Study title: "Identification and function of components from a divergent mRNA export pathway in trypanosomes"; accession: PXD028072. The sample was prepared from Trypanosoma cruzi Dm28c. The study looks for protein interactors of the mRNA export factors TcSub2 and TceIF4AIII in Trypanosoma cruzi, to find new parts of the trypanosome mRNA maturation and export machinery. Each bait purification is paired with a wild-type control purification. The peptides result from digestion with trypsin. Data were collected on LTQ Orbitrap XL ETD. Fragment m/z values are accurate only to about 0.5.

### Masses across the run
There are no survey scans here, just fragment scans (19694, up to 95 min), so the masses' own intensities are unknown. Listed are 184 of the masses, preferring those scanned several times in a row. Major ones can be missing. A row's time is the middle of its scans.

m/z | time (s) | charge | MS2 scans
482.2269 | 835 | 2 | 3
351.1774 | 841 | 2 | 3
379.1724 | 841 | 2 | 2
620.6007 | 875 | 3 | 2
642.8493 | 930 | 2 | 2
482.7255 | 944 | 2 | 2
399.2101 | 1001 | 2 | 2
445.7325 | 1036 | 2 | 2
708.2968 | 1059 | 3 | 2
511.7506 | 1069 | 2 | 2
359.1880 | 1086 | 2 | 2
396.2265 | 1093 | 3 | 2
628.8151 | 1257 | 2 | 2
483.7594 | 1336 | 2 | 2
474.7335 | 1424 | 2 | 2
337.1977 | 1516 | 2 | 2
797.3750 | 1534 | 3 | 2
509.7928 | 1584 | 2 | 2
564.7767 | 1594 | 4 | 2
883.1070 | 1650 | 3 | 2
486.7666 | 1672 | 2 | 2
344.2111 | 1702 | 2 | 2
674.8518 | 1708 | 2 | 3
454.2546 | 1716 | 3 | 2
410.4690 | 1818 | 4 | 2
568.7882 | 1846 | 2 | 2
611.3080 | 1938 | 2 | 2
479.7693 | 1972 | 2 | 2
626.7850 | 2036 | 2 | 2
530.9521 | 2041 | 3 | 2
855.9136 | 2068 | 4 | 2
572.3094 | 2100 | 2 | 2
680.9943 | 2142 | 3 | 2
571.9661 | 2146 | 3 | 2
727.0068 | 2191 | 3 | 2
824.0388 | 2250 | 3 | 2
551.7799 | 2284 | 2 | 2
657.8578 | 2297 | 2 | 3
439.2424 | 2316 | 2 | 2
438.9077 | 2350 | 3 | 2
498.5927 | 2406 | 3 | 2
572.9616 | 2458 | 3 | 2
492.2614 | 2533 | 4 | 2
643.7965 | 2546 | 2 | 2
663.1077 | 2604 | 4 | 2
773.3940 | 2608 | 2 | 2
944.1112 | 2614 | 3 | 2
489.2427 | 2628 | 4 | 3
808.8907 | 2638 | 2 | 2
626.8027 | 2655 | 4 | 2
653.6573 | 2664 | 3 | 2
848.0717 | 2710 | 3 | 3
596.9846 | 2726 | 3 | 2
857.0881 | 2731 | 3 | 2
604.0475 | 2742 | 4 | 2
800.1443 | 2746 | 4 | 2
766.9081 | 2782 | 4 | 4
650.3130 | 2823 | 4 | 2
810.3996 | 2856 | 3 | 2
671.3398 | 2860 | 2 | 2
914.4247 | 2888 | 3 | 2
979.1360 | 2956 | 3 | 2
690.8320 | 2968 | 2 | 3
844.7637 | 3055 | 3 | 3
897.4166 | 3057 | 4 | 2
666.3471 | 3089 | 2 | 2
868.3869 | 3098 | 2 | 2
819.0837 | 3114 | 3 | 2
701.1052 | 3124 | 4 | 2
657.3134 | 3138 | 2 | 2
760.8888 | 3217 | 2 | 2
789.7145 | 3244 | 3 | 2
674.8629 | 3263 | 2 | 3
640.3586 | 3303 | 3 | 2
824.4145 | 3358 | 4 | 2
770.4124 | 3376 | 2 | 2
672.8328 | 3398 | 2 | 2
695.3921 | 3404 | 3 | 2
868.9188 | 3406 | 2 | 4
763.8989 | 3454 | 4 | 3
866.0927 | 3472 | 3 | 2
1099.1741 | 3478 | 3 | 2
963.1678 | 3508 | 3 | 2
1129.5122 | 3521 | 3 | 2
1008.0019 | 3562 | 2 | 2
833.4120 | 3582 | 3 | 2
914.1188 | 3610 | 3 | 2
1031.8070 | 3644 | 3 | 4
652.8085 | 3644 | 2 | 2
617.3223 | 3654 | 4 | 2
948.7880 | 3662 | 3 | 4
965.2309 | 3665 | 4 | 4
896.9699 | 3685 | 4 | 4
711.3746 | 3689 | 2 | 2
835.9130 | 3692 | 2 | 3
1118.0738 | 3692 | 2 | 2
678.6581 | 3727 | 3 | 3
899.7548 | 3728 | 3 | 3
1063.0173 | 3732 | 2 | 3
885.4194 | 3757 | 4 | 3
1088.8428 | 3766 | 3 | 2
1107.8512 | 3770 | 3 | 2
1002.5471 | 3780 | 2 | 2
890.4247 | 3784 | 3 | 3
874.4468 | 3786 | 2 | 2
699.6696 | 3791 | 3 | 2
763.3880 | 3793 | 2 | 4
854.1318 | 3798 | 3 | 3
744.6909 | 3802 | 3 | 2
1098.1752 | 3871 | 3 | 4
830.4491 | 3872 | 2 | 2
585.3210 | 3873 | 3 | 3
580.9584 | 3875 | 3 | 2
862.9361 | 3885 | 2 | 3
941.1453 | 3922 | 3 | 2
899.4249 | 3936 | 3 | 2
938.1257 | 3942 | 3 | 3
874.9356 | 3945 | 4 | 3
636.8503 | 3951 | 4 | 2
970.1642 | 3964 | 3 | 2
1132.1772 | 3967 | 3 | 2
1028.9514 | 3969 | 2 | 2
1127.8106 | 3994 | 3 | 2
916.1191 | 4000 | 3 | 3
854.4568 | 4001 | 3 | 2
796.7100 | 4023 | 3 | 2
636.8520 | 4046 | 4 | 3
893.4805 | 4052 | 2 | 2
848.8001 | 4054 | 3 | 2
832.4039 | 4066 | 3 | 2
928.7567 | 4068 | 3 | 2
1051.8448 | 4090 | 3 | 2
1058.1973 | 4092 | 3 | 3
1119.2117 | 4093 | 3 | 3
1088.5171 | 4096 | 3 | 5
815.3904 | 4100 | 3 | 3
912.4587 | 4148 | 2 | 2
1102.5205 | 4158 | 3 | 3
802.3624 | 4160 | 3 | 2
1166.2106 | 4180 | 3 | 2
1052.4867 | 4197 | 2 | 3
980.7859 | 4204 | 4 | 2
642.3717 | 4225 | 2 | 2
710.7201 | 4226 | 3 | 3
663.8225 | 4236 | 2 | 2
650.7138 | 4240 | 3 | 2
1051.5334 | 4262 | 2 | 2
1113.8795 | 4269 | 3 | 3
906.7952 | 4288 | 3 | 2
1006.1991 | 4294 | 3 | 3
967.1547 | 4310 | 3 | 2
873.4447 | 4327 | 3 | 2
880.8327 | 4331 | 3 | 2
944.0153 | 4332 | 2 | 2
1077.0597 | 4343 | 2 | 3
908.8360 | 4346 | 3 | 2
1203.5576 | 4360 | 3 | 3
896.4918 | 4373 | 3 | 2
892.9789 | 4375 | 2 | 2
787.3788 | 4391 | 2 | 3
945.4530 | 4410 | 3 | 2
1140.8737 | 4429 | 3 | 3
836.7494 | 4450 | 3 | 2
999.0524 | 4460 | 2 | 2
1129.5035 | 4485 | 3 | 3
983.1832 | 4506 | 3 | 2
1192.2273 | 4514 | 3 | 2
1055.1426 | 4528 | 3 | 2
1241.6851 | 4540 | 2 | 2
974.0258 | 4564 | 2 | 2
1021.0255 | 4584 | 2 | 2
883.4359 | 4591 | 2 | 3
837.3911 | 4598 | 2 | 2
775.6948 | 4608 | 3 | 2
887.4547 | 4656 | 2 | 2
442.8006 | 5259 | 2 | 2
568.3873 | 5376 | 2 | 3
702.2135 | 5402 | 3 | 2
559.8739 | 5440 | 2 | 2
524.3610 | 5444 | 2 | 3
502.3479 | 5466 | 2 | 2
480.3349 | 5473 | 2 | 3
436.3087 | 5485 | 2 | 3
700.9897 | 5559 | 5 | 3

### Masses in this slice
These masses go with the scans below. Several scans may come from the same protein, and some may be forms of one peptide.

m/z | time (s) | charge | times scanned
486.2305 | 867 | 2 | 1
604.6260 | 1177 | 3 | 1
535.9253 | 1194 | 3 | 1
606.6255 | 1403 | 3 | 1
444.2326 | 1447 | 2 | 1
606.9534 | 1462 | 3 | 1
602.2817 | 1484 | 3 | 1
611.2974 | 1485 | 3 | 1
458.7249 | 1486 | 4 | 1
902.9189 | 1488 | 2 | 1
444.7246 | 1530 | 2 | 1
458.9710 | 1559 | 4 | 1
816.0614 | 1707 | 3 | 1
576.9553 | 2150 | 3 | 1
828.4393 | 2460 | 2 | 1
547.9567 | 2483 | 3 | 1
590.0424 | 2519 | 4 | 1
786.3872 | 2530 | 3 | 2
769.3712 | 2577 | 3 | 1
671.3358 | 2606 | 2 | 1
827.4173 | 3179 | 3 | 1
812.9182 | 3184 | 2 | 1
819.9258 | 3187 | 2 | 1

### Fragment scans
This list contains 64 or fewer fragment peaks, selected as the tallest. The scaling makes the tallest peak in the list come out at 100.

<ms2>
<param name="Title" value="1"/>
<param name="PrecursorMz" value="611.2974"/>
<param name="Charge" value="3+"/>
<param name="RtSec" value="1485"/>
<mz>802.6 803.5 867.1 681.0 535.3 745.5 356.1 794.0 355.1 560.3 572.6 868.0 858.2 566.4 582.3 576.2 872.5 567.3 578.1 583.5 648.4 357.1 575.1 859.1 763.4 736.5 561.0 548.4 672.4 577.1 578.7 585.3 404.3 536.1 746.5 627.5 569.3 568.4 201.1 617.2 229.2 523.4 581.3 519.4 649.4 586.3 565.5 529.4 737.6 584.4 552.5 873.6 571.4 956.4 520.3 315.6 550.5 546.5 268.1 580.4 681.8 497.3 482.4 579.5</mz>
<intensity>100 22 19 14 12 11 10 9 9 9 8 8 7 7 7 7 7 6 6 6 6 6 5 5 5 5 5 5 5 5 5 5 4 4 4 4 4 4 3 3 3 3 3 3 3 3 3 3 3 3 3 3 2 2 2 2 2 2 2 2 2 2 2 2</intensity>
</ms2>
What it could be:
1. VENEQLRAEDEDKTR [99%]
Source protein: Flagellar attachment zone protein 1 conserved domain-containing protein (C4B63_49g71, A0A2V2V4Z1)
Ion assignments: 404.3 = y3 | 519.4 = y4 | 648.4 = y5 | 763.4 = y6 | 482.4 = y8++ | 560.3 = y9++ | 681.0 = y11++ | 745.5 = y12++ | 802.6 = y13++ | 867.1 = y14++ | 229.2 = b2 | 582.3 = b5-H2O | 535.3 = b9++ or y13+++ | 649.4 = y5 iso1

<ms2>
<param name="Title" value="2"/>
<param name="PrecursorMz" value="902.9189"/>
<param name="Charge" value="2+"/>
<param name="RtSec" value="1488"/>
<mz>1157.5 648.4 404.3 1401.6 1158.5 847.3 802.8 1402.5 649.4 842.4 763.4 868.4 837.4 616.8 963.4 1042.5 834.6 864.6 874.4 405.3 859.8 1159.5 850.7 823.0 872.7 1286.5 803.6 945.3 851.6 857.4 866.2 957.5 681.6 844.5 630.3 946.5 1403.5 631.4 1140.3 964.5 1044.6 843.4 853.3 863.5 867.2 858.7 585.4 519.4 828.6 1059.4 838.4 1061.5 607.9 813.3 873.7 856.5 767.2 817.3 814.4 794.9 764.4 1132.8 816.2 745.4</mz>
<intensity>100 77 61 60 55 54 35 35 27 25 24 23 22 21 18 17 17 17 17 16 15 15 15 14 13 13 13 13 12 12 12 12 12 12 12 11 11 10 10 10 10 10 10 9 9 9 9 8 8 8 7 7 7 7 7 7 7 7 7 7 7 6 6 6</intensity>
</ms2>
What it could be:
1. AENEELRAEDEDKTR [99%]
Source protein: Flagellar attachment zone protein 1 conserved domain-containing protein (C4B63_49g71, A0A2V2V4Z1)
Ion assignments: 404.3 = y3 | 519.4 = y4 | 648.4 = y5 | 763.4 = y6 | 963.4 = y8 | 616.8 = y10++ | 681.6 = y11++ | 802.8 = y13++ | 842.4 = b7 | 1042.5 = b9 | 1157.5 = b10 | 1286.5 = b11 | 1401.6 = b12 | 630.3 = y5-H2O | 745.4 = y6-H2O | 874.4 = y7-H2O | 607.9 = y10-H2O++ | 405.3 = y3 iso1 | 649.4 = y5 iso1 | 764.4 = y6 iso1 | 843.4 = b7 iso1 | 964.5 = y8 iso1 | 1158.5 = b10 iso1 | 1402.5 = b12 iso1

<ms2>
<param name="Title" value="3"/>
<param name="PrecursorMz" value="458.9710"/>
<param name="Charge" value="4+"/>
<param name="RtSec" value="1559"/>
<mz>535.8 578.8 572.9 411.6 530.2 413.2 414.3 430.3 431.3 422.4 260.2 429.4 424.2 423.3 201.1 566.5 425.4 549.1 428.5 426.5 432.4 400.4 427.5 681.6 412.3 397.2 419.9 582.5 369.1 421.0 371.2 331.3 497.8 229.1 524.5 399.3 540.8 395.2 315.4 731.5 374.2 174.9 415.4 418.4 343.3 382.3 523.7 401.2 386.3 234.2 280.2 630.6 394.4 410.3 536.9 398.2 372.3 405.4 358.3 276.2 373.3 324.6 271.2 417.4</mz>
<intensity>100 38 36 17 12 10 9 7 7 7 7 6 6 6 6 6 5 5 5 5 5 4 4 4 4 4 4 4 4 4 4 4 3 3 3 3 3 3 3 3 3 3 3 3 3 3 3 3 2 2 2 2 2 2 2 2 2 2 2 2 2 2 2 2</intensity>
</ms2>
What it could be:
1. VENEELRAEDEDKTR [99%]
Source protein: Flagellar attachment zone protein 1 conserved domain-containing protein (C4B63_49g71, A0A2V2V4Z1)
Ion assignments: 276.2 = y2 | 411.6 = y10+++ | 578.8 = y14+++ | 229.1 = b2 | 343.3 = b3 | 572.9 = y14-H2O+++ | 535.8 = b9++ or y13+++

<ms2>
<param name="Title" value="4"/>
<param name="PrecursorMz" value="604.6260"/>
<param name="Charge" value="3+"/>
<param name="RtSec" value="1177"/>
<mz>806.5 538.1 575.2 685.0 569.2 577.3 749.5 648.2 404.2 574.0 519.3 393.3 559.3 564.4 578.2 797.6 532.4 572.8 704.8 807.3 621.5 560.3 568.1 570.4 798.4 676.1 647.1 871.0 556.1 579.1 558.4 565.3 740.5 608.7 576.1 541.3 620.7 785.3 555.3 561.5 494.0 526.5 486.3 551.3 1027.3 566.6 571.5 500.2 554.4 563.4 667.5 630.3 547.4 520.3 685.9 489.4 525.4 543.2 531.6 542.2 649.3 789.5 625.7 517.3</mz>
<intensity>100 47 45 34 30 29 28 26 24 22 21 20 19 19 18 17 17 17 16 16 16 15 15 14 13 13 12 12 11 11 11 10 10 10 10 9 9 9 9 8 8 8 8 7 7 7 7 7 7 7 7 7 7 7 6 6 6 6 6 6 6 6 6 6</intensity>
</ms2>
What it could be:
1. AENEQLRGEHEDKTR [99%]
Source protein: Flagellar attachment zone protein 1 conserved domain-containing protein (C4B63_49g71, A0A2V2V4Z1)
Ion assignments: 404.2 = y3 | 519.3 = y4 | 648.2 = y5 | 785.3 = y6 | 393.3 = y6++ | 486.3 = y8++ | 564.4 = y9++ | 620.7 = y10++ | 685.0 = y11++ | 749.5 = y12++ | 806.5 = y13++ | 538.1 = y13+++ | 871.0 = y14++ | 1027.3 = b9 | 647.1 = b11++ | 704.8 = b12++ | 630.3 = y5-H2O | 520.3 = y4 iso1 | 649.3 = y5 iso1

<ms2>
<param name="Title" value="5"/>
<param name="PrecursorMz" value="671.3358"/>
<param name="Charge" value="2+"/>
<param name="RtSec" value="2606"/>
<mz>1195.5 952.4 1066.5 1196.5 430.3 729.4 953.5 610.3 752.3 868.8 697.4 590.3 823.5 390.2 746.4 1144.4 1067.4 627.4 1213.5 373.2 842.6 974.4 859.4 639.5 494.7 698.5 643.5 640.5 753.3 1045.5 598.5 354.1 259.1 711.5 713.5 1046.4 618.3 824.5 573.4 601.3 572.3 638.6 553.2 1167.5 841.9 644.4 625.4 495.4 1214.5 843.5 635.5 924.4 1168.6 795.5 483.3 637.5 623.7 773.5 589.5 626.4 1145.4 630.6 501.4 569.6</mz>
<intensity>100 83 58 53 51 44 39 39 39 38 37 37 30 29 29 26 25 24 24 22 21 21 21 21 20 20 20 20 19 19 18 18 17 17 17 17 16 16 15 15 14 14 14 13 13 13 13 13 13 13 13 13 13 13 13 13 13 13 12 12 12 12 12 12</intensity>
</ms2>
What it could be:
1. [-17.0265]-QLEELRAENEK [99%]
Source protein: Flagellar attachment zone protein 1 conserved domain-containing protein (C4B63_49g71, A0A2V2V4Z1)
Ion assignments: 390.2 = y3 | 590.3 = y5 | 746.4 = y6 | 859.4 = y7 | 430.3 = y7++ | 494.7 = y8++ | 354.1 = b3 | 483.3 = b4 | 752.3 = b6 | 823.5 = b7 | 952.4 = b8 | 1066.5 = b9 | 1195.5 = b10 | 259.1 = y2-NH3 | 924.4 = a8 | 1167.5 = a10 | 753.3 = b6 iso1 | 824.5 = b7 iso1 | 953.5 = b8 iso1 | 1067.4 = b9 iso1 | 1196.5 = b10 iso1

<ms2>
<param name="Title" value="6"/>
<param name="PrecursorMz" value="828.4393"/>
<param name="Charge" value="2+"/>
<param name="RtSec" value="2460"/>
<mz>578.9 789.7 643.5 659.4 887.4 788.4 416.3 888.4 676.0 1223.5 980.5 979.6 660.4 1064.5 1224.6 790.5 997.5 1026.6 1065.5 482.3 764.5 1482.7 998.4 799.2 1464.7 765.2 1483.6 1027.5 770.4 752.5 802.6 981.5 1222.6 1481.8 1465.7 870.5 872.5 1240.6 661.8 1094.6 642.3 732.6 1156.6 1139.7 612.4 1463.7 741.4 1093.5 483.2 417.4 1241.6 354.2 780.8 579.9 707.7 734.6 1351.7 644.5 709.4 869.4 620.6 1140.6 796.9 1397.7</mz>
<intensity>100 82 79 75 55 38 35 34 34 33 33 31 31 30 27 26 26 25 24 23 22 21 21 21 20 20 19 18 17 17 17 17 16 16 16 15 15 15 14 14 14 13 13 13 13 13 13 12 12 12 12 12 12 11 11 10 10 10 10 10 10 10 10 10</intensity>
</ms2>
What it could be:
1. QLEELRVENEQLR [99%]
Source protein: Flagellar attachment zone protein 1 conserved domain-containing protein (C4B63_49g71, A0A2V2V4Z1)
Ion assignments: 416.3 = y3 | 659.4 = y5 | 788.4 = y6 | 887.4 = y7 | 1156.6 = y9 | 578.9 = y9++ | 643.5 = y10++ | 764.5 = y12++ | 997.5 = b8 | 1240.6 = b10 | 1481.8 = b12 | 770.4 = y6-H2O | 869.4 = y7-H2O | 870.5 = y7-NH3 | 1026.6 = y8-NH3 | 1397.7 = y11-NH3 | 354.2 = b3-NH3 | 482.3 = b4-H2O | 752.5 = b6-NH3 | 979.6 = b8-H2O | 980.5 = b8-NH3 | 1093.5 = b9-H2O | 1094.6 = b9-NH3 | 1222.6 = b10-H2O | 1351.7 = b11-NH3 | 1463.7 = b12-H2O | 1464.7 = b12-NH3 | 741.4 = a6 or b12++ | 417.4 = y3 iso1 | 660.4 = y5 iso1 | 888.4 = y7 iso1 | 981.5 = b8-NH3 iso1 | 998.4 = b8 iso1 | 1027.5 = y8-NH3 iso1 | 1241.6 = b10 iso1 | 1465.7 = b12-NH3 iso1

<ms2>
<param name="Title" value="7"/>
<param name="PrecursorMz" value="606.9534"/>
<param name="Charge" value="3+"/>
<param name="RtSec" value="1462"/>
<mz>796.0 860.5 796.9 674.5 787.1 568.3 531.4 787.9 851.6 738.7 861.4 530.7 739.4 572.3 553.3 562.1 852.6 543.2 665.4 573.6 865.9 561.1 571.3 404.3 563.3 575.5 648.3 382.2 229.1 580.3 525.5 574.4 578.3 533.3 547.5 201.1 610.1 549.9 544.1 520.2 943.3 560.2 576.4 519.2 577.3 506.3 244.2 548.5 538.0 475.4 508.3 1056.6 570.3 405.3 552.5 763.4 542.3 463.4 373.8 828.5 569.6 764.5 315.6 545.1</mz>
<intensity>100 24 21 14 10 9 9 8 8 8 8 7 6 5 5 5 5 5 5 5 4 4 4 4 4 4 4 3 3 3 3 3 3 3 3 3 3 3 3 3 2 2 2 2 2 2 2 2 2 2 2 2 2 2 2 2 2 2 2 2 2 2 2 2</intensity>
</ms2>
What it could be:
1. VENEELRGEDEDKTR [99%]
Source protein: Flagellar attachment zone protein 1 conserved domain-containing protein (C4B63_49g71, A0A2V2V4Z1)
Ion assignments: 404.3 = y3 | 519.2 = y4 | 648.3 = y5 | 763.4 = y6 | 475.4 = y8++ | 553.3 = y9++ | 674.5 = y11++ | 796.0 = y13++ | 531.4 = y13+++ | 860.5 = y14++ | 229.1 = b2 | 1056.6 = b9 | 787.1 = y13-H2O++ | 201.1 = a2 | 568.3 = y14-H2O+++ or y14-NH3+++

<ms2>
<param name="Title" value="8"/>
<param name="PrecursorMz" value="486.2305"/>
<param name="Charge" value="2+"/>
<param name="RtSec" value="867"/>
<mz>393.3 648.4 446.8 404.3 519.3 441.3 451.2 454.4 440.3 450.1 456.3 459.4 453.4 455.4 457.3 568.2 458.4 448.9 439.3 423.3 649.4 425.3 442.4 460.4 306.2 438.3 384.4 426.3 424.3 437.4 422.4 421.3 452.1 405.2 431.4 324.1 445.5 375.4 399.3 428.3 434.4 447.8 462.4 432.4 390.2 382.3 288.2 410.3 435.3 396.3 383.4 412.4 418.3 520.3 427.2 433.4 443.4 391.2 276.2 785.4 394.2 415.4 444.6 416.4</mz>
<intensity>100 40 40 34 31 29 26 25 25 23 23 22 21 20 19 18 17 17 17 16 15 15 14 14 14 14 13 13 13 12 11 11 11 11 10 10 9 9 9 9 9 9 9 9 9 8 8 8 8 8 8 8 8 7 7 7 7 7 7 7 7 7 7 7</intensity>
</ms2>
Relative to scan 4, the neutral mass is about 840.41 Da lighter. The peaks in common include scan 4's y3, y4, y5, y6 and y6++.
What it could be:
1. GEHEDKTR [99%]
Source protein: Flagellar attachment zone protein 1 conserved domain-containing protein (C4B63_49g71, A0A2V2V4Z1)
Ion assignments: 276.2 = y2 | 404.3 = y3 | 519.3 = y4 | 648.4 = y5 | 785.4 = y6 | 393.3 = y6++ | 324.1 = b3 | 568.2 = b5 | 306.2 = b3-H2O | 405.2 = y3 iso1 | 520.3 = y4 iso1 | 649.4 = y5 iso1

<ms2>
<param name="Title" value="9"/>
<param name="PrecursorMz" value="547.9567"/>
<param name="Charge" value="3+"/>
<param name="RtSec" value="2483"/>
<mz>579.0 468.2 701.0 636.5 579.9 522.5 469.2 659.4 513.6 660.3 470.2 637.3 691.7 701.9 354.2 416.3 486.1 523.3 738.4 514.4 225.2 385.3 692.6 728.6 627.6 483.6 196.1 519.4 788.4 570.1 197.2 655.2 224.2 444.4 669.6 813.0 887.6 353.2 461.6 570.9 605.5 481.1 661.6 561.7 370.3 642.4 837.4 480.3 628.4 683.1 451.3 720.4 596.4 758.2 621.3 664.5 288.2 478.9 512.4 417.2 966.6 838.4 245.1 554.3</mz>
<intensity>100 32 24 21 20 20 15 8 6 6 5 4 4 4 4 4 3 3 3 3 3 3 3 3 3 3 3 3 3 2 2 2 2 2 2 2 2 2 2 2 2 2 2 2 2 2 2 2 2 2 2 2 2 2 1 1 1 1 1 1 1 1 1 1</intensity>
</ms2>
What it could be:
1. QLEDLRVENEQLR [99%]
Source protein: Flagellar attachment zone protein 1 conserved domain-containing protein (C4B63_49g71, A0A2V2V4Z1)
Ion assignments: 416.3 = y3 | 659.4 = y5 | 788.4 = y6 | 887.6 = y7 | 444.4 = y7++ | 522.5 = y8++ | 579.0 = y9++ | 636.5 = y10++ | 701.0 = y11++ | 486.1 = b4 | 224.2 = b2-H2O | 225.2 = b2-NH3 | 353.2 = b3-H2O | 354.2 = b3-NH3 | 468.2 = b4-H2O | 417.2 = y3 iso1

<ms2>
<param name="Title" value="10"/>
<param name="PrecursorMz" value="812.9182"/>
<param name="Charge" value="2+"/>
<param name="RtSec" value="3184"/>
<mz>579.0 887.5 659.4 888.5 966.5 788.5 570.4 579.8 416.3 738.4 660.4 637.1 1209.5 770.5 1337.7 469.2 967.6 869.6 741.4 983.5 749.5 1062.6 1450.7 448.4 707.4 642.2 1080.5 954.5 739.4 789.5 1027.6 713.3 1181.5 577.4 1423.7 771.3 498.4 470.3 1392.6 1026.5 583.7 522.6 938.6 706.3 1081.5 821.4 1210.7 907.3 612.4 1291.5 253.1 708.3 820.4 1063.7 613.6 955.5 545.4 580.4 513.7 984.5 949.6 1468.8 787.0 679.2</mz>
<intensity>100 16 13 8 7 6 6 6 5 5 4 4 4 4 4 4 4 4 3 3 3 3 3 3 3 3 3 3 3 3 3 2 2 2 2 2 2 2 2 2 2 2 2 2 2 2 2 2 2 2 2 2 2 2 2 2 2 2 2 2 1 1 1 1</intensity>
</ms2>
Relative to scan 9, this peptide measures about 17.03 Da lighter. The peaks in common include that scan's y3, y5, y6, y7 and y9++. Shifted by that mass: scan 9's b4 to 469.2.
What it could be:
1. [-17.0265]-QLEDLRVENEQLR [99%]
Source protein: Flagellar attachment zone protein 1 conserved domain-containing protein (C4B63_49g71, A0A2V2V4Z1)
Ion assignments: 416.3 = y3 | 659.4 = y5 | 788.5 = y6 | 887.5 = y7 | 579.0 = y9++ | 469.2 = b4 | 738.4 = b6 | 966.5 = b8 | 1080.5 = b9 | 1209.5 = b10 | 1337.7 = b11 | 1450.7 = b12 | 770.5 = y6-H2O | 869.6 = y7-H2O | 1026.5 = y8-NH3 | 1062.6 = b9-H2O | 660.4 = y5 iso1 | 739.4 = b6 iso1 | 789.5 = y6 iso1 | 888.5 = y7 iso1 | 967.6 = b8 iso1 | 1081.5 = b9 iso1 | 1210.7 = b10 iso1

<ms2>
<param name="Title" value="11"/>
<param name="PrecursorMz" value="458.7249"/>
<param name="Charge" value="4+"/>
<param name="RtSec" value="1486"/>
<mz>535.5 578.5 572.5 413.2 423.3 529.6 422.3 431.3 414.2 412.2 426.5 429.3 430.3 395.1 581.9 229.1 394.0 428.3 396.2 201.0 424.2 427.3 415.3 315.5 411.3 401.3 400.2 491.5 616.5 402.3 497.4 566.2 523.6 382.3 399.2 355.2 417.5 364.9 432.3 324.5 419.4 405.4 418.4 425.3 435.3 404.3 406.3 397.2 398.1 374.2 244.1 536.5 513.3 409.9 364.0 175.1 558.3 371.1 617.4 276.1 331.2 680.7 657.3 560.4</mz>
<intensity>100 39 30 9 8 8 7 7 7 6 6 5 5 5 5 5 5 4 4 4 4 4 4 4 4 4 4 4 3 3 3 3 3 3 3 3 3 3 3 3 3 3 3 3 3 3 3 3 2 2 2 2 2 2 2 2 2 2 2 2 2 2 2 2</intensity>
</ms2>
What it could be:
1. VENEQLRAEDEDKTR [99%]
Source protein: Flagellar attachment zone protein 1 conserved domain-containing protein (C4B63_49g71, A0A2V2V4Z1)
Ion assignments: 175.1 = y1 | 276.1 = y2 | 404.3 = y3 | 578.5 = y14+++ | 229.1 = b2 | 535.5 = b9++ or y13+++

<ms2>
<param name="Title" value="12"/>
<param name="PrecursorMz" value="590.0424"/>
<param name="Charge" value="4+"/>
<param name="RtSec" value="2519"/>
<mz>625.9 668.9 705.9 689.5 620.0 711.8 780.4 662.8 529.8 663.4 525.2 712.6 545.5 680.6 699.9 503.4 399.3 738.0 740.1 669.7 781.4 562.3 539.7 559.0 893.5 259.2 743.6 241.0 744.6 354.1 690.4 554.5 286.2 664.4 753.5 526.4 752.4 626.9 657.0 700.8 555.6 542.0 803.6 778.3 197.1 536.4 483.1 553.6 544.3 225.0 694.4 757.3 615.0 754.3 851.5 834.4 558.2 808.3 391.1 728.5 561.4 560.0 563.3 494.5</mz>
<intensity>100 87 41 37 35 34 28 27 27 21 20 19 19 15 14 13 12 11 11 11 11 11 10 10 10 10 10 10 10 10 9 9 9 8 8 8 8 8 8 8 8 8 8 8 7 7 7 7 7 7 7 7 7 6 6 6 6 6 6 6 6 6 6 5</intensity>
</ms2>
What it could be:
1. [-17.0265]-QLEELRVENEELRGEHEHK [90%]
Source protein: Flagellar attachment zone protein 1 conserved domain-containing protein (C4B63_49g71, A0A2V2V4Z1)
Ion assignments: 689.5 = y11++ | 803.6 = y13++ | 625.9 = y15+++ | 668.9 = y16+++ | 711.8 = y17+++ | 225.0 = b2 | 354.1 = b3 | 483.1 = b4 | 752.4 = b6 | 851.5 = b7 | 738.0 = b18+++ | 834.4 = b7-NH3 | 197.1 = a2

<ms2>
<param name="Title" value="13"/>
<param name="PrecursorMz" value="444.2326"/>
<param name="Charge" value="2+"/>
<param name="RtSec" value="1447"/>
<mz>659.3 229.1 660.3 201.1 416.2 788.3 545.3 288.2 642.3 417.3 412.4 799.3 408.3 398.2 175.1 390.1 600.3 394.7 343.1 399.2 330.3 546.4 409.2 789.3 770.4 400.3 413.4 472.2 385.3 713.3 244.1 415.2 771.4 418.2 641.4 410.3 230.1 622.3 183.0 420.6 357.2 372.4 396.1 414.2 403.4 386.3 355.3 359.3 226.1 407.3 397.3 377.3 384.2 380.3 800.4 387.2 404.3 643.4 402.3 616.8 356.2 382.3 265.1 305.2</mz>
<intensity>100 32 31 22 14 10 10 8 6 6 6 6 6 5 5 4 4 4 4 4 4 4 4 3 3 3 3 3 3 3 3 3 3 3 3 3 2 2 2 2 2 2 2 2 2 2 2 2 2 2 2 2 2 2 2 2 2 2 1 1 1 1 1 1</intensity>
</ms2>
Relative to scan 9, this peptide measures about 754.40 Da lighter. Shared peaks include scan 9's y3, y5 and y6.
What it could be:
1. VENEQLR [99%]
Source protein: Flagellar attachment zone protein 1 conserved domain-containing protein (C4B63_49g71, A0A2V2V4Z1)
Ion assignments: 175.1 = y1 | 288.2 = y2 | 416.2 = y3 | 545.3 = y4 | 659.3 = y5 | 788.3 = y6 | 229.1 = b2 | 343.1 = b3 | 472.2 = b4 | 600.3 = b5 | 713.3 = b6 | 398.2 = y3-H2O | 641.4 = y5-H2O | 642.3 = y5-NH3 | 770.4 = y6-H2O | 201.1 = a2 | 546.4 = y4 iso1 | 643.4 = y5-NH3 iso1 | 660.3 = y5 iso1 | 789.3 = y6 iso1

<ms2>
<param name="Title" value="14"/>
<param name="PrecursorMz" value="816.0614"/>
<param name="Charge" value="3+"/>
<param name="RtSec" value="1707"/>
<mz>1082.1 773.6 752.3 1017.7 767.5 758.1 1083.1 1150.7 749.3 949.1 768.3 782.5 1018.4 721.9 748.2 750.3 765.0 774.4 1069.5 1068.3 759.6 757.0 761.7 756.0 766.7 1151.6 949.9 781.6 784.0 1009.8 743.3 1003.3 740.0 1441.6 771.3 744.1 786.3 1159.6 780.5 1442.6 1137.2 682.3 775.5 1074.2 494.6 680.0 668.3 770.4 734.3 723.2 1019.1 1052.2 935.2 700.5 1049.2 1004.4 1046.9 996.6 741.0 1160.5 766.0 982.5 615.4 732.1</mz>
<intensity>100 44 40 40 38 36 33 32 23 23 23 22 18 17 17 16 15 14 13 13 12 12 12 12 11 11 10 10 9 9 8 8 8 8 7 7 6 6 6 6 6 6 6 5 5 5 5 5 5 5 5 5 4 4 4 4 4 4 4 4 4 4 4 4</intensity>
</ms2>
What it could be: no peptide assigned

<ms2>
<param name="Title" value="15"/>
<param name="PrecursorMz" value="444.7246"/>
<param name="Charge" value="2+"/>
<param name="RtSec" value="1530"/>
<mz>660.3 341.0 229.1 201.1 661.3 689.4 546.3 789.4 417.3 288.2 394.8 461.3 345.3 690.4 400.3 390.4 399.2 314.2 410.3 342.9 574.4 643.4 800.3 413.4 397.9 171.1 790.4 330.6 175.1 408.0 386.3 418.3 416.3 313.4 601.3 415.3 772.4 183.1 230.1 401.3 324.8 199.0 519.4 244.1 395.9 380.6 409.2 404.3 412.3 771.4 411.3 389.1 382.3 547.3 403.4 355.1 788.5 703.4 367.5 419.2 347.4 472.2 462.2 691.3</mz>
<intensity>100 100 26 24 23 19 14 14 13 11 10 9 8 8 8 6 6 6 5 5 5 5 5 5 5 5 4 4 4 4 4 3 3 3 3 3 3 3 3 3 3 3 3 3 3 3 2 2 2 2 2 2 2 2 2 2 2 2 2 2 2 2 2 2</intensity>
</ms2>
What it could be:
1. VENEELR [99%]
Source protein: Flagellar attachment zone protein 1 conserved domain-containing protein (C4B63_49g71, A0A2V2V4Z1)
Ion assignments: 175.1 = y1 | 288.2 = y2 | 417.3 = y3 | 546.3 = y4 | 660.3 = y5 | 789.4 = y6 | 229.1 = b2 | 472.2 = b4 | 601.3 = b5 | 399.2 = y3-H2O | 400.3 = y3-NH3 | 643.4 = y5-NH3 | 771.4 = y6-H2O | 772.4 = y6-NH3 | 201.1 = a2 | 401.3 = y3-NH3 iso1 | 418.3 = y3 iso1 | 547.3 = y4 iso1 | 661.3 = y5 iso1 | 790.4 = y6 iso1

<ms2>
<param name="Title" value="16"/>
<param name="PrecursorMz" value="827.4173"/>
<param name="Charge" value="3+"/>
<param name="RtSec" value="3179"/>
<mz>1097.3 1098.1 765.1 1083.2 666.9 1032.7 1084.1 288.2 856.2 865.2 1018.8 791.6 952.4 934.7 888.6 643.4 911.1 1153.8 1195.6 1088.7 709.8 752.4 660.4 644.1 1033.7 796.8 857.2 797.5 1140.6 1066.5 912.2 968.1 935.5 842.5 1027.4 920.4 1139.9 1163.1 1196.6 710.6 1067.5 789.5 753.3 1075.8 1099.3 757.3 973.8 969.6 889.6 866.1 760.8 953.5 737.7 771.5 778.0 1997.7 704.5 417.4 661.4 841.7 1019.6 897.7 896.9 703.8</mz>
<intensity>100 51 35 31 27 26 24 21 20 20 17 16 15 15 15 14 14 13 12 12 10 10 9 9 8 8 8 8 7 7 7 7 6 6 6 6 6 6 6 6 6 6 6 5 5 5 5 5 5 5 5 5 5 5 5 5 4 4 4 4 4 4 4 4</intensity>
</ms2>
Relative to scan 15, this peptide measures about 1591.80 Da heavier. The peaks in common include that scan's y2, y3, y5 and y6.
What it could be:
1. [-17.0265]-QLEELRAENEQLRVENEELR [99%]
Source protein: Flagellar attachment zone protein 1 conserved domain-containing protein (C4B63_49g71, A0A2V2V4Z1)
Ion assignments: 288.2 = y2 | 417.4 = y3 | 660.4 = y5 | 789.5 = y6 | 888.6 = y7 | 643.4 = y10++ | 765.1 = y12++ | 865.2 = y14++ | 666.9 = y16+++ | 752.4 = b6 | 952.4 = b8 | 1066.5 = b9 | 1195.6 = b10 | 796.8 = b13++ | 911.1 = b15++ | 968.1 = b16++ | 1032.7 = b17++ | 1097.3 = b18++ | 1153.8 = b19++ | 771.5 = y6-H2O | 1140.6 = y9-NH3 | 856.2 = y14-H2O++ | 935.5 = b8-NH3 | 709.8 = b12-H2O++ or y17+++ | 661.4 = y5 iso1 | 753.3 = b6 iso1 | 889.6 = y7 iso1 | 953.5 = b8 iso1 | 1067.5 = b9 iso1 | 1196.6 = b10 iso1

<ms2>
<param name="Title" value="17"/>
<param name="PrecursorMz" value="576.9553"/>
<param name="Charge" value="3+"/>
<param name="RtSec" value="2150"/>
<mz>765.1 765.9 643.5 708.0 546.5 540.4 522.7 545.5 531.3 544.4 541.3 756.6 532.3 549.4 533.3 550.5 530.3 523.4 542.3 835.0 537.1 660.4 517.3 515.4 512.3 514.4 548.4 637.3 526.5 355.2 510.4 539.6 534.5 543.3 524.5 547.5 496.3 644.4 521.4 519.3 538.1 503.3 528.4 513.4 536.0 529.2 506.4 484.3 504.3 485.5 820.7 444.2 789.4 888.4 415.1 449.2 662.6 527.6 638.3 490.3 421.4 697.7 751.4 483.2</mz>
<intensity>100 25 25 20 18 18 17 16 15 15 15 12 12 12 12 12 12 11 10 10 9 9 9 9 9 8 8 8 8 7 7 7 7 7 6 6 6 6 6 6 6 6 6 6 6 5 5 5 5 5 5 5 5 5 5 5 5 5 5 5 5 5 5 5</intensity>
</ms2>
Relative to scan 15, the neutral mass is about 840.41 Da heavier. The peaks in common include that scan's y4, y5 and y6.
What it could be:
1. AENEQLRVENEELR [99%]
Source protein: Flagellar attachment zone protein 1 conserved domain-containing protein (C4B63_49g71, A0A2V2V4Z1)
Ion assignments: 546.5 = y4 | 660.4 = y5 | 789.4 = y6 | 888.4 = y7 | 522.7 = y8++ | 643.5 = y10++ | 708.0 = y11++ | 765.1 = y12++ | 444.2 = b4 | 547.5 = y4 iso1

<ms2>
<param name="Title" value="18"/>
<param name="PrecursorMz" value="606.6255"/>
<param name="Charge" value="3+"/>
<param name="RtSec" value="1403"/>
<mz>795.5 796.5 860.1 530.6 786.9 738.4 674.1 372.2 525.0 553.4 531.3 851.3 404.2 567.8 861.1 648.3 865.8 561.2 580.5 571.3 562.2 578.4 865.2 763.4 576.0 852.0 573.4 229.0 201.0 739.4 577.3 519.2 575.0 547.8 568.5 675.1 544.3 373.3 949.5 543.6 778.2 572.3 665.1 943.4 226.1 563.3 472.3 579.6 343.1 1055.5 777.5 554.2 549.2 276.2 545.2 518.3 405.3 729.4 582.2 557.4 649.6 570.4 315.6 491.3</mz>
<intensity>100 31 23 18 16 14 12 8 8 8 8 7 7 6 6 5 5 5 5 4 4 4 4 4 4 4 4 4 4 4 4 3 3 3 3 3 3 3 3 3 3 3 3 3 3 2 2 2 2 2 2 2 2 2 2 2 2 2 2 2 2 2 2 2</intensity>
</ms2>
Relative to scan 13, the neutral mass is about 930.40 Da heavier. The peaks in common include that scan's b2, b3 and b4.
What it could be:
1. VENEQLRGEDEDKTR [99%]
Source protein: Flagellar attachment zone protein 1 conserved domain-containing protein (C4B63_49g71, A0A2V2V4Z1)
Ion assignments: 276.2 = y2 | 404.2 = y3 | 648.3 = y5 | 763.4 = y6 | 949.5 = y8 | 553.4 = y9++ | 674.1 = y11++ | 738.4 = y12++ | 795.5 = y13++ | 530.6 = y13+++ | 860.1 = y14++ | 229.0 = b2 | 343.1 = b3 | 472.3 = b4 | 1055.5 = b9 | 786.9 = y13-NH3++ or y13-H2O++ | 405.3 = y3 iso1

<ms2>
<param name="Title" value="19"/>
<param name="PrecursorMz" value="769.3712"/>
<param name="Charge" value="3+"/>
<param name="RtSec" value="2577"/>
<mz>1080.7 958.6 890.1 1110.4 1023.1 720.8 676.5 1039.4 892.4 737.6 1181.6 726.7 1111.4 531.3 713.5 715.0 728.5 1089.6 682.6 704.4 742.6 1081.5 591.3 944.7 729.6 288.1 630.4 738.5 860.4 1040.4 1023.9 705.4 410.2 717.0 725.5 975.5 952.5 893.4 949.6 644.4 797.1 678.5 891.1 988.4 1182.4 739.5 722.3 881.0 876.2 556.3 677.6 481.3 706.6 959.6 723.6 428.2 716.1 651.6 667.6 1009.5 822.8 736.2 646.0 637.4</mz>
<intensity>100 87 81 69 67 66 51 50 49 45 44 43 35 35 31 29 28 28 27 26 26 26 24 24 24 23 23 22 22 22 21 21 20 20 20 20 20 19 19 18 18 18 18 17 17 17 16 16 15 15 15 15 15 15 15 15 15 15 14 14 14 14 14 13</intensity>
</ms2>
What it could be:
1. [-17.0265]-QLEELRAENEQLRGEHEDK [50%]
Source protein: Flagellar attachment zone protein 1 conserved domain-containing protein (C4B63_49g71, A0A2V2V4Z1), if the peptide is right
Ion assignments: 556.3 = y9++ | 742.6 = y12++ | 952.5 = b8 | 797.1 = b13++ | 890.1 = b15++ | 958.6 = b16++ | 1023.1 = b17++ | 1080.7 = b18++ | 720.8 = b18+++ | 881.0 = b15-H2O++ | 949.6 = b16-H2O++

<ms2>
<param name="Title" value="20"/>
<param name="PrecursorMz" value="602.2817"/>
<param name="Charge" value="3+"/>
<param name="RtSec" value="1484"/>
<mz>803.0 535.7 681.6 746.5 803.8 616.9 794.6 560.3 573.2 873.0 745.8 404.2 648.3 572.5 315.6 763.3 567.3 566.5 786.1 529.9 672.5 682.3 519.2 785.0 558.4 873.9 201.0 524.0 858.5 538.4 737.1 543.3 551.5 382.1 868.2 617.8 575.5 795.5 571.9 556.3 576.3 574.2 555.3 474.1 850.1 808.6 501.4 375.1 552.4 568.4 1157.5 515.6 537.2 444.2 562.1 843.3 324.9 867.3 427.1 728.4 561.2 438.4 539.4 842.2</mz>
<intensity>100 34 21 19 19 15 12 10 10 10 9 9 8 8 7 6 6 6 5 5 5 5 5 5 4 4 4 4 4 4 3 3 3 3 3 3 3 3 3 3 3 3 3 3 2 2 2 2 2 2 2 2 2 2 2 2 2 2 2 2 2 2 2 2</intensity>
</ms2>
The same neutral mass as scan 2, at another charge and at about the same time. Shared peaks include scan 2's b10, y3, y4, y5, y6, y10++, y11++ and y13++.
What it could be:
1. AENEELRAEDEDKTR [99%]
Source protein: Flagellar attachment zone protein 1 conserved domain-containing protein (C4B63_49g71, A0A2V2V4Z1)
Ion assignments: 404.2 = y3 | 519.2 = y4 | 648.3 = y5 | 763.3 = y6 | 382.1 = y6++ | 560.3 = y9++ | 616.9 = y10++ | 681.6 = y11++ | 745.8 = y12++ | 803.0 = y13++ | 535.7 = y13+++ | 867.3 = y14++ | 201.0 = b2 | 444.2 = b4 | 573.2 = b5 | 842.2 = b7 | 1157.5 = b10 | 794.6 = y13-NH3++ | 427.1 = b4-NH3 | 574.2 = b5 iso1

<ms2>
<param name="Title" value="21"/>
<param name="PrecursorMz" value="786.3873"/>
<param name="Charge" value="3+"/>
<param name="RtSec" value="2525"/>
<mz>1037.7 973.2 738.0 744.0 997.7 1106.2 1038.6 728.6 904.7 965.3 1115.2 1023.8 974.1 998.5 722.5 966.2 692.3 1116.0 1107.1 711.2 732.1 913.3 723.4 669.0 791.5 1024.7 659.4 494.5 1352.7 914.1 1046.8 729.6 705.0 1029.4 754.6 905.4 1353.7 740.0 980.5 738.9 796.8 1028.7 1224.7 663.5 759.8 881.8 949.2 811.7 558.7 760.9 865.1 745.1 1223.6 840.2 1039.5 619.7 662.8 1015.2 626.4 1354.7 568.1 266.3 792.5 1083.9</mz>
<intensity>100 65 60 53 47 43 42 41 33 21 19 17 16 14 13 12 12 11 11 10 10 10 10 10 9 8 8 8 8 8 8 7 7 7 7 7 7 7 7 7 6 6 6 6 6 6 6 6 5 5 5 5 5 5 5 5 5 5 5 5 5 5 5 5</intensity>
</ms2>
What it could be:
1. [-17.0265]-QLEELRVENEELRGEHEHK [98%]
Source protein: Flagellar attachment zone protein 1 conserved domain-containing protein (C4B63_49g71, A0A2V2V4Z1)
Ion assignments: 568.1 = y9++ | 881.8 = y14++ | 669.0 = y16+++ | 980.5 = b8 | 1223.6 = b10 | 1352.7 = b11 | 811.7 = b13++ | 840.2 = b14++ | 904.7 = b15++ | 973.2 = b16++ | 1037.7 = b17++ | 692.3 = b17+++ | 1106.2 = b18++ | 738.0 = b18+++ | 1353.7 = b11 iso1

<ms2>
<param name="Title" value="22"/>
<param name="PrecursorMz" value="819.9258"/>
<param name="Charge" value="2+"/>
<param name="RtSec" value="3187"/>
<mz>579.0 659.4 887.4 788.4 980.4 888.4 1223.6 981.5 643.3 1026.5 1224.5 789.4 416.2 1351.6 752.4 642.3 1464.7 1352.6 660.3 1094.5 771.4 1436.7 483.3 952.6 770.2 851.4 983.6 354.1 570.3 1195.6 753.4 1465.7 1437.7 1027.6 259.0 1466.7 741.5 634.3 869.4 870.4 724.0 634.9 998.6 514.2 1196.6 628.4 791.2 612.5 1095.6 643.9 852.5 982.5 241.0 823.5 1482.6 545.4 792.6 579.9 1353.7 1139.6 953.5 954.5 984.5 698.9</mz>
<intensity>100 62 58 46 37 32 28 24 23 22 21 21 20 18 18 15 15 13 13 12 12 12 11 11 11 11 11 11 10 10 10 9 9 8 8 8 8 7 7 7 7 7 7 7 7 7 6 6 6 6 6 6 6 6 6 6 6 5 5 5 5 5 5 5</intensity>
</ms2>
Against scan 6, this peptide measures about 17.03 Da lighter. Recurring here: scan 6's y3, y5, y6, y7, y9++ and y10++. Moved by the same mass: that scan's b8 to 980.4, b10 to 1223.6, b12 to 1464.7.
What it could be:
1. [-17.0265]-QLEELRVENEQLR [99%]
Source protein: Flagellar attachment zone protein 1 conserved domain-containing protein (C4B63_49g71, A0A2V2V4Z1)
Ion assignments: 416.2 = y3 | 545.4 = y4 | 659.4 = y5 | 788.4 = y6 | 887.4 = y7 | 579.0 = y9++ | 643.3 = y10++ | 354.1 = b3 | 483.3 = b4 | 752.4 = b6 | 851.4 = b7 | 980.4 = b8 | 1094.5 = b9 | 1223.6 = b10 | 1351.6 = b11 | 1464.7 = b12 | 642.3 = y5-NH3 | 771.4 = y6-NH3 | 869.4 = y7-H2O | 1026.5 = y8-NH3 | 1139.6 = y9-NH3 | 634.3 = y10-H2O++ | 698.9 = y11-H2O++ | 823.5 = a7 | 1195.6 = a10 | 660.3 = y5 iso1 | 753.4 = b6 iso1 | 789.4 = y6 iso1 | 852.5 = b7 iso1 | 888.4 = y7 iso1 | 981.5 = b8 iso1 | 1027.6 = y8-NH3 iso1 | 1095.6 = b9 iso1 | 1224.5 = b10 iso1 | 1352.6 = b11 iso1 | 1465.7 = b12 iso1

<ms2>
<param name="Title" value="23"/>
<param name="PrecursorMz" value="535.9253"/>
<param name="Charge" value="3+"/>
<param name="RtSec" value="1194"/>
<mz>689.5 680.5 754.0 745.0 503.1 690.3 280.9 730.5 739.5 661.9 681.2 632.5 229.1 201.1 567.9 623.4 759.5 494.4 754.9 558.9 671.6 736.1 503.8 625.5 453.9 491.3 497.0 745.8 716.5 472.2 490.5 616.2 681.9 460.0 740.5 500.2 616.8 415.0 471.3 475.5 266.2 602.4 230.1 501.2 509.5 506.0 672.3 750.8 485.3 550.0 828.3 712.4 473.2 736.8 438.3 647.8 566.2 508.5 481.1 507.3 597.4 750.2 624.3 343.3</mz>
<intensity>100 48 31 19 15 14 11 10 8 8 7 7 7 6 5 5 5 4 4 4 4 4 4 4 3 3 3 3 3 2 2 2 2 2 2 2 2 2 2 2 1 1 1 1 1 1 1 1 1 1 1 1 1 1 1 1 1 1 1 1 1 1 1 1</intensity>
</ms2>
Compared with scan 21, the neutral mass is about 751.39 Da lighter. Shared peaks include scan 21's y9++. Moved by the same mass, divided by the ion's charge: scan 21's b8 to 229.1 (b2 here), b10 to 472.2 (b4 here), b17++ to 661.9 (b11++ here), b18++ to 730.5 (b12++ here).
What it could be:
1. VENEELRGEHEHK [99%]
Source protein: Flagellar attachment zone protein 1 conserved domain-containing protein (C4B63_49g71, A0A2V2V4Z1)
Ion assignments: 567.9 = y9++ | 632.5 = y10++ | 689.5 = y11++ | 754.0 = y12++ | 229.1 = b2 | 472.2 = b4 | 661.9 = b11++ | 730.5 = b12++ | 680.5 = y11-H2O++ | 745.0 = y12-H2O++ | 201.1 = a2 | 503.1 = y12+++ or y8++

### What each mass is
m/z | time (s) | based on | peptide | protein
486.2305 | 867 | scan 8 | GEHEDKTR | Flagellar attachment zone protein 1 conserved domain-containing protein (A0A2V2V4Z1)
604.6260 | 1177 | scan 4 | AENEQLRGEHEDKTR | Flagellar attachment zone protein 1 conserved domain-containing protein (A0A2V2V4Z1)
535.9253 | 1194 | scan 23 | VENEELRGEHEHK | Flagellar attachment zone protein 1 conserved domain-containing protein (A0A2V2V4Z1)
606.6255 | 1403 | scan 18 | VENEQLRGEDEDKTR | Flagellar attachment zone protein 1 conserved domain-containing protein (A0A2V2V4Z1)
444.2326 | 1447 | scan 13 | VENEQLR | Flagellar attachment zone protein 1 conserved domain-containing protein (A0A2V2V4Z1)
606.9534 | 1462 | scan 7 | VENEELRGEDEDKTR | Flagellar attachment zone protein 1 conserved domain-containing protein (A0A2V2V4Z1)
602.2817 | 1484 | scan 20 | AENEELRAEDEDKTR | Flagellar attachment zone protein 1 conserved domain-containing protein (A0A2V2V4Z1)
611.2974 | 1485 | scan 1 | VENEQLRAEDEDKTR | Flagellar attachment zone protein 1 conserved domain-containing protein (A0A2V2V4Z1)
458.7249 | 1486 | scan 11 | VENEQLRAEDEDKTR | Flagellar attachment zone protein 1 conserved domain-containing protein (A0A2V2V4Z1)
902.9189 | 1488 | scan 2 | AENEELRAEDEDKTR | Flagellar attachment zone protein 1 conserved domain-containing protein (A0A2V2V4Z1)
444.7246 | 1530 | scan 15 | VENEELR | Flagellar attachment zone protein 1 conserved domain-containing protein (A0A2V2V4Z1)
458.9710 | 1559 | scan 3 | VENEELRAEDEDKTR | Flagellar attachment zone protein 1 conserved domain-containing protein (A0A2V2V4Z1)
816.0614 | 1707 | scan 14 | unknown | -
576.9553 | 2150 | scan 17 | AENEQLRVENEELR | Flagellar attachment zone protein 1 conserved domain-containing protein (A0A2V2V4Z1)
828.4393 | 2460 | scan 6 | QLEELRVENEQLR | Flagellar attachment zone protein 1 conserved domain-containing protein (A0A2V2V4Z1)
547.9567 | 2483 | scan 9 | QLEDLRVENEQLR | Flagellar attachment zone protein 1 conserved domain-containing protein (A0A2V2V4Z1)
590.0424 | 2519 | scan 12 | [-17.0265]-QLEELRVENEELRGEHEHK | Flagellar attachment zone protein 1 conserved domain-containing protein (A0A2V2V4Z1)
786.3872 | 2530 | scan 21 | [-17.0265]-QLEELRVENEELRGEHEHK | Flagellar attachment zone protein 1 conserved domain-containing protein (A0A2V2V4Z1)
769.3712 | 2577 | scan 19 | [-17.0265]-QLEELRAENEQLRGEHEDK (only a guess) | Flagellar attachment zone protein 1 conserved domain-containing protein (A0A2V2V4Z1), if the peptide is right
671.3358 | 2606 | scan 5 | [-17.0265]-QLEELRAENEK | Flagellar attachment zone protein 1 conserved domain-containing protein (A0A2V2V4Z1)
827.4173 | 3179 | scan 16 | [-17.0265]-QLEELRAENEQLRVENEELR | Flagellar attachment zone protein 1 conserved domain-containing protein (A0A2V2V4Z1)
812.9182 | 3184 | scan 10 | [-17.0265]-QLEDLRVENEQLR | Flagellar attachment zone protein 1 conserved domain-containing protein (A0A2V2V4Z1)
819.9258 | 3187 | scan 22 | [-17.0265]-QLEELRVENEQLR | Flagellar attachment zone protein 1 conserved domain-containing protein (A0A2V2V4Z1)

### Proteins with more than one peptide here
- Scans 1, 2, 3, 4, 5, 6, 7, 8, 9, 10, 11, 12, 13, 15, 16, 17, 18, 20, 21, 22 and 23: 16 peptides of Flagellar attachment zone protein 1 conserved domain-containing protein (C4B63_49g71, A0A2V2V4Z1). These scans cover residues 620-634, 662-676, 691-711, 726-751, 774-788, 880-892, 991-1005, 1447-1465, 1593-1607 and 1622-1632 of its 4098 residues. Scan 19 may belong here too.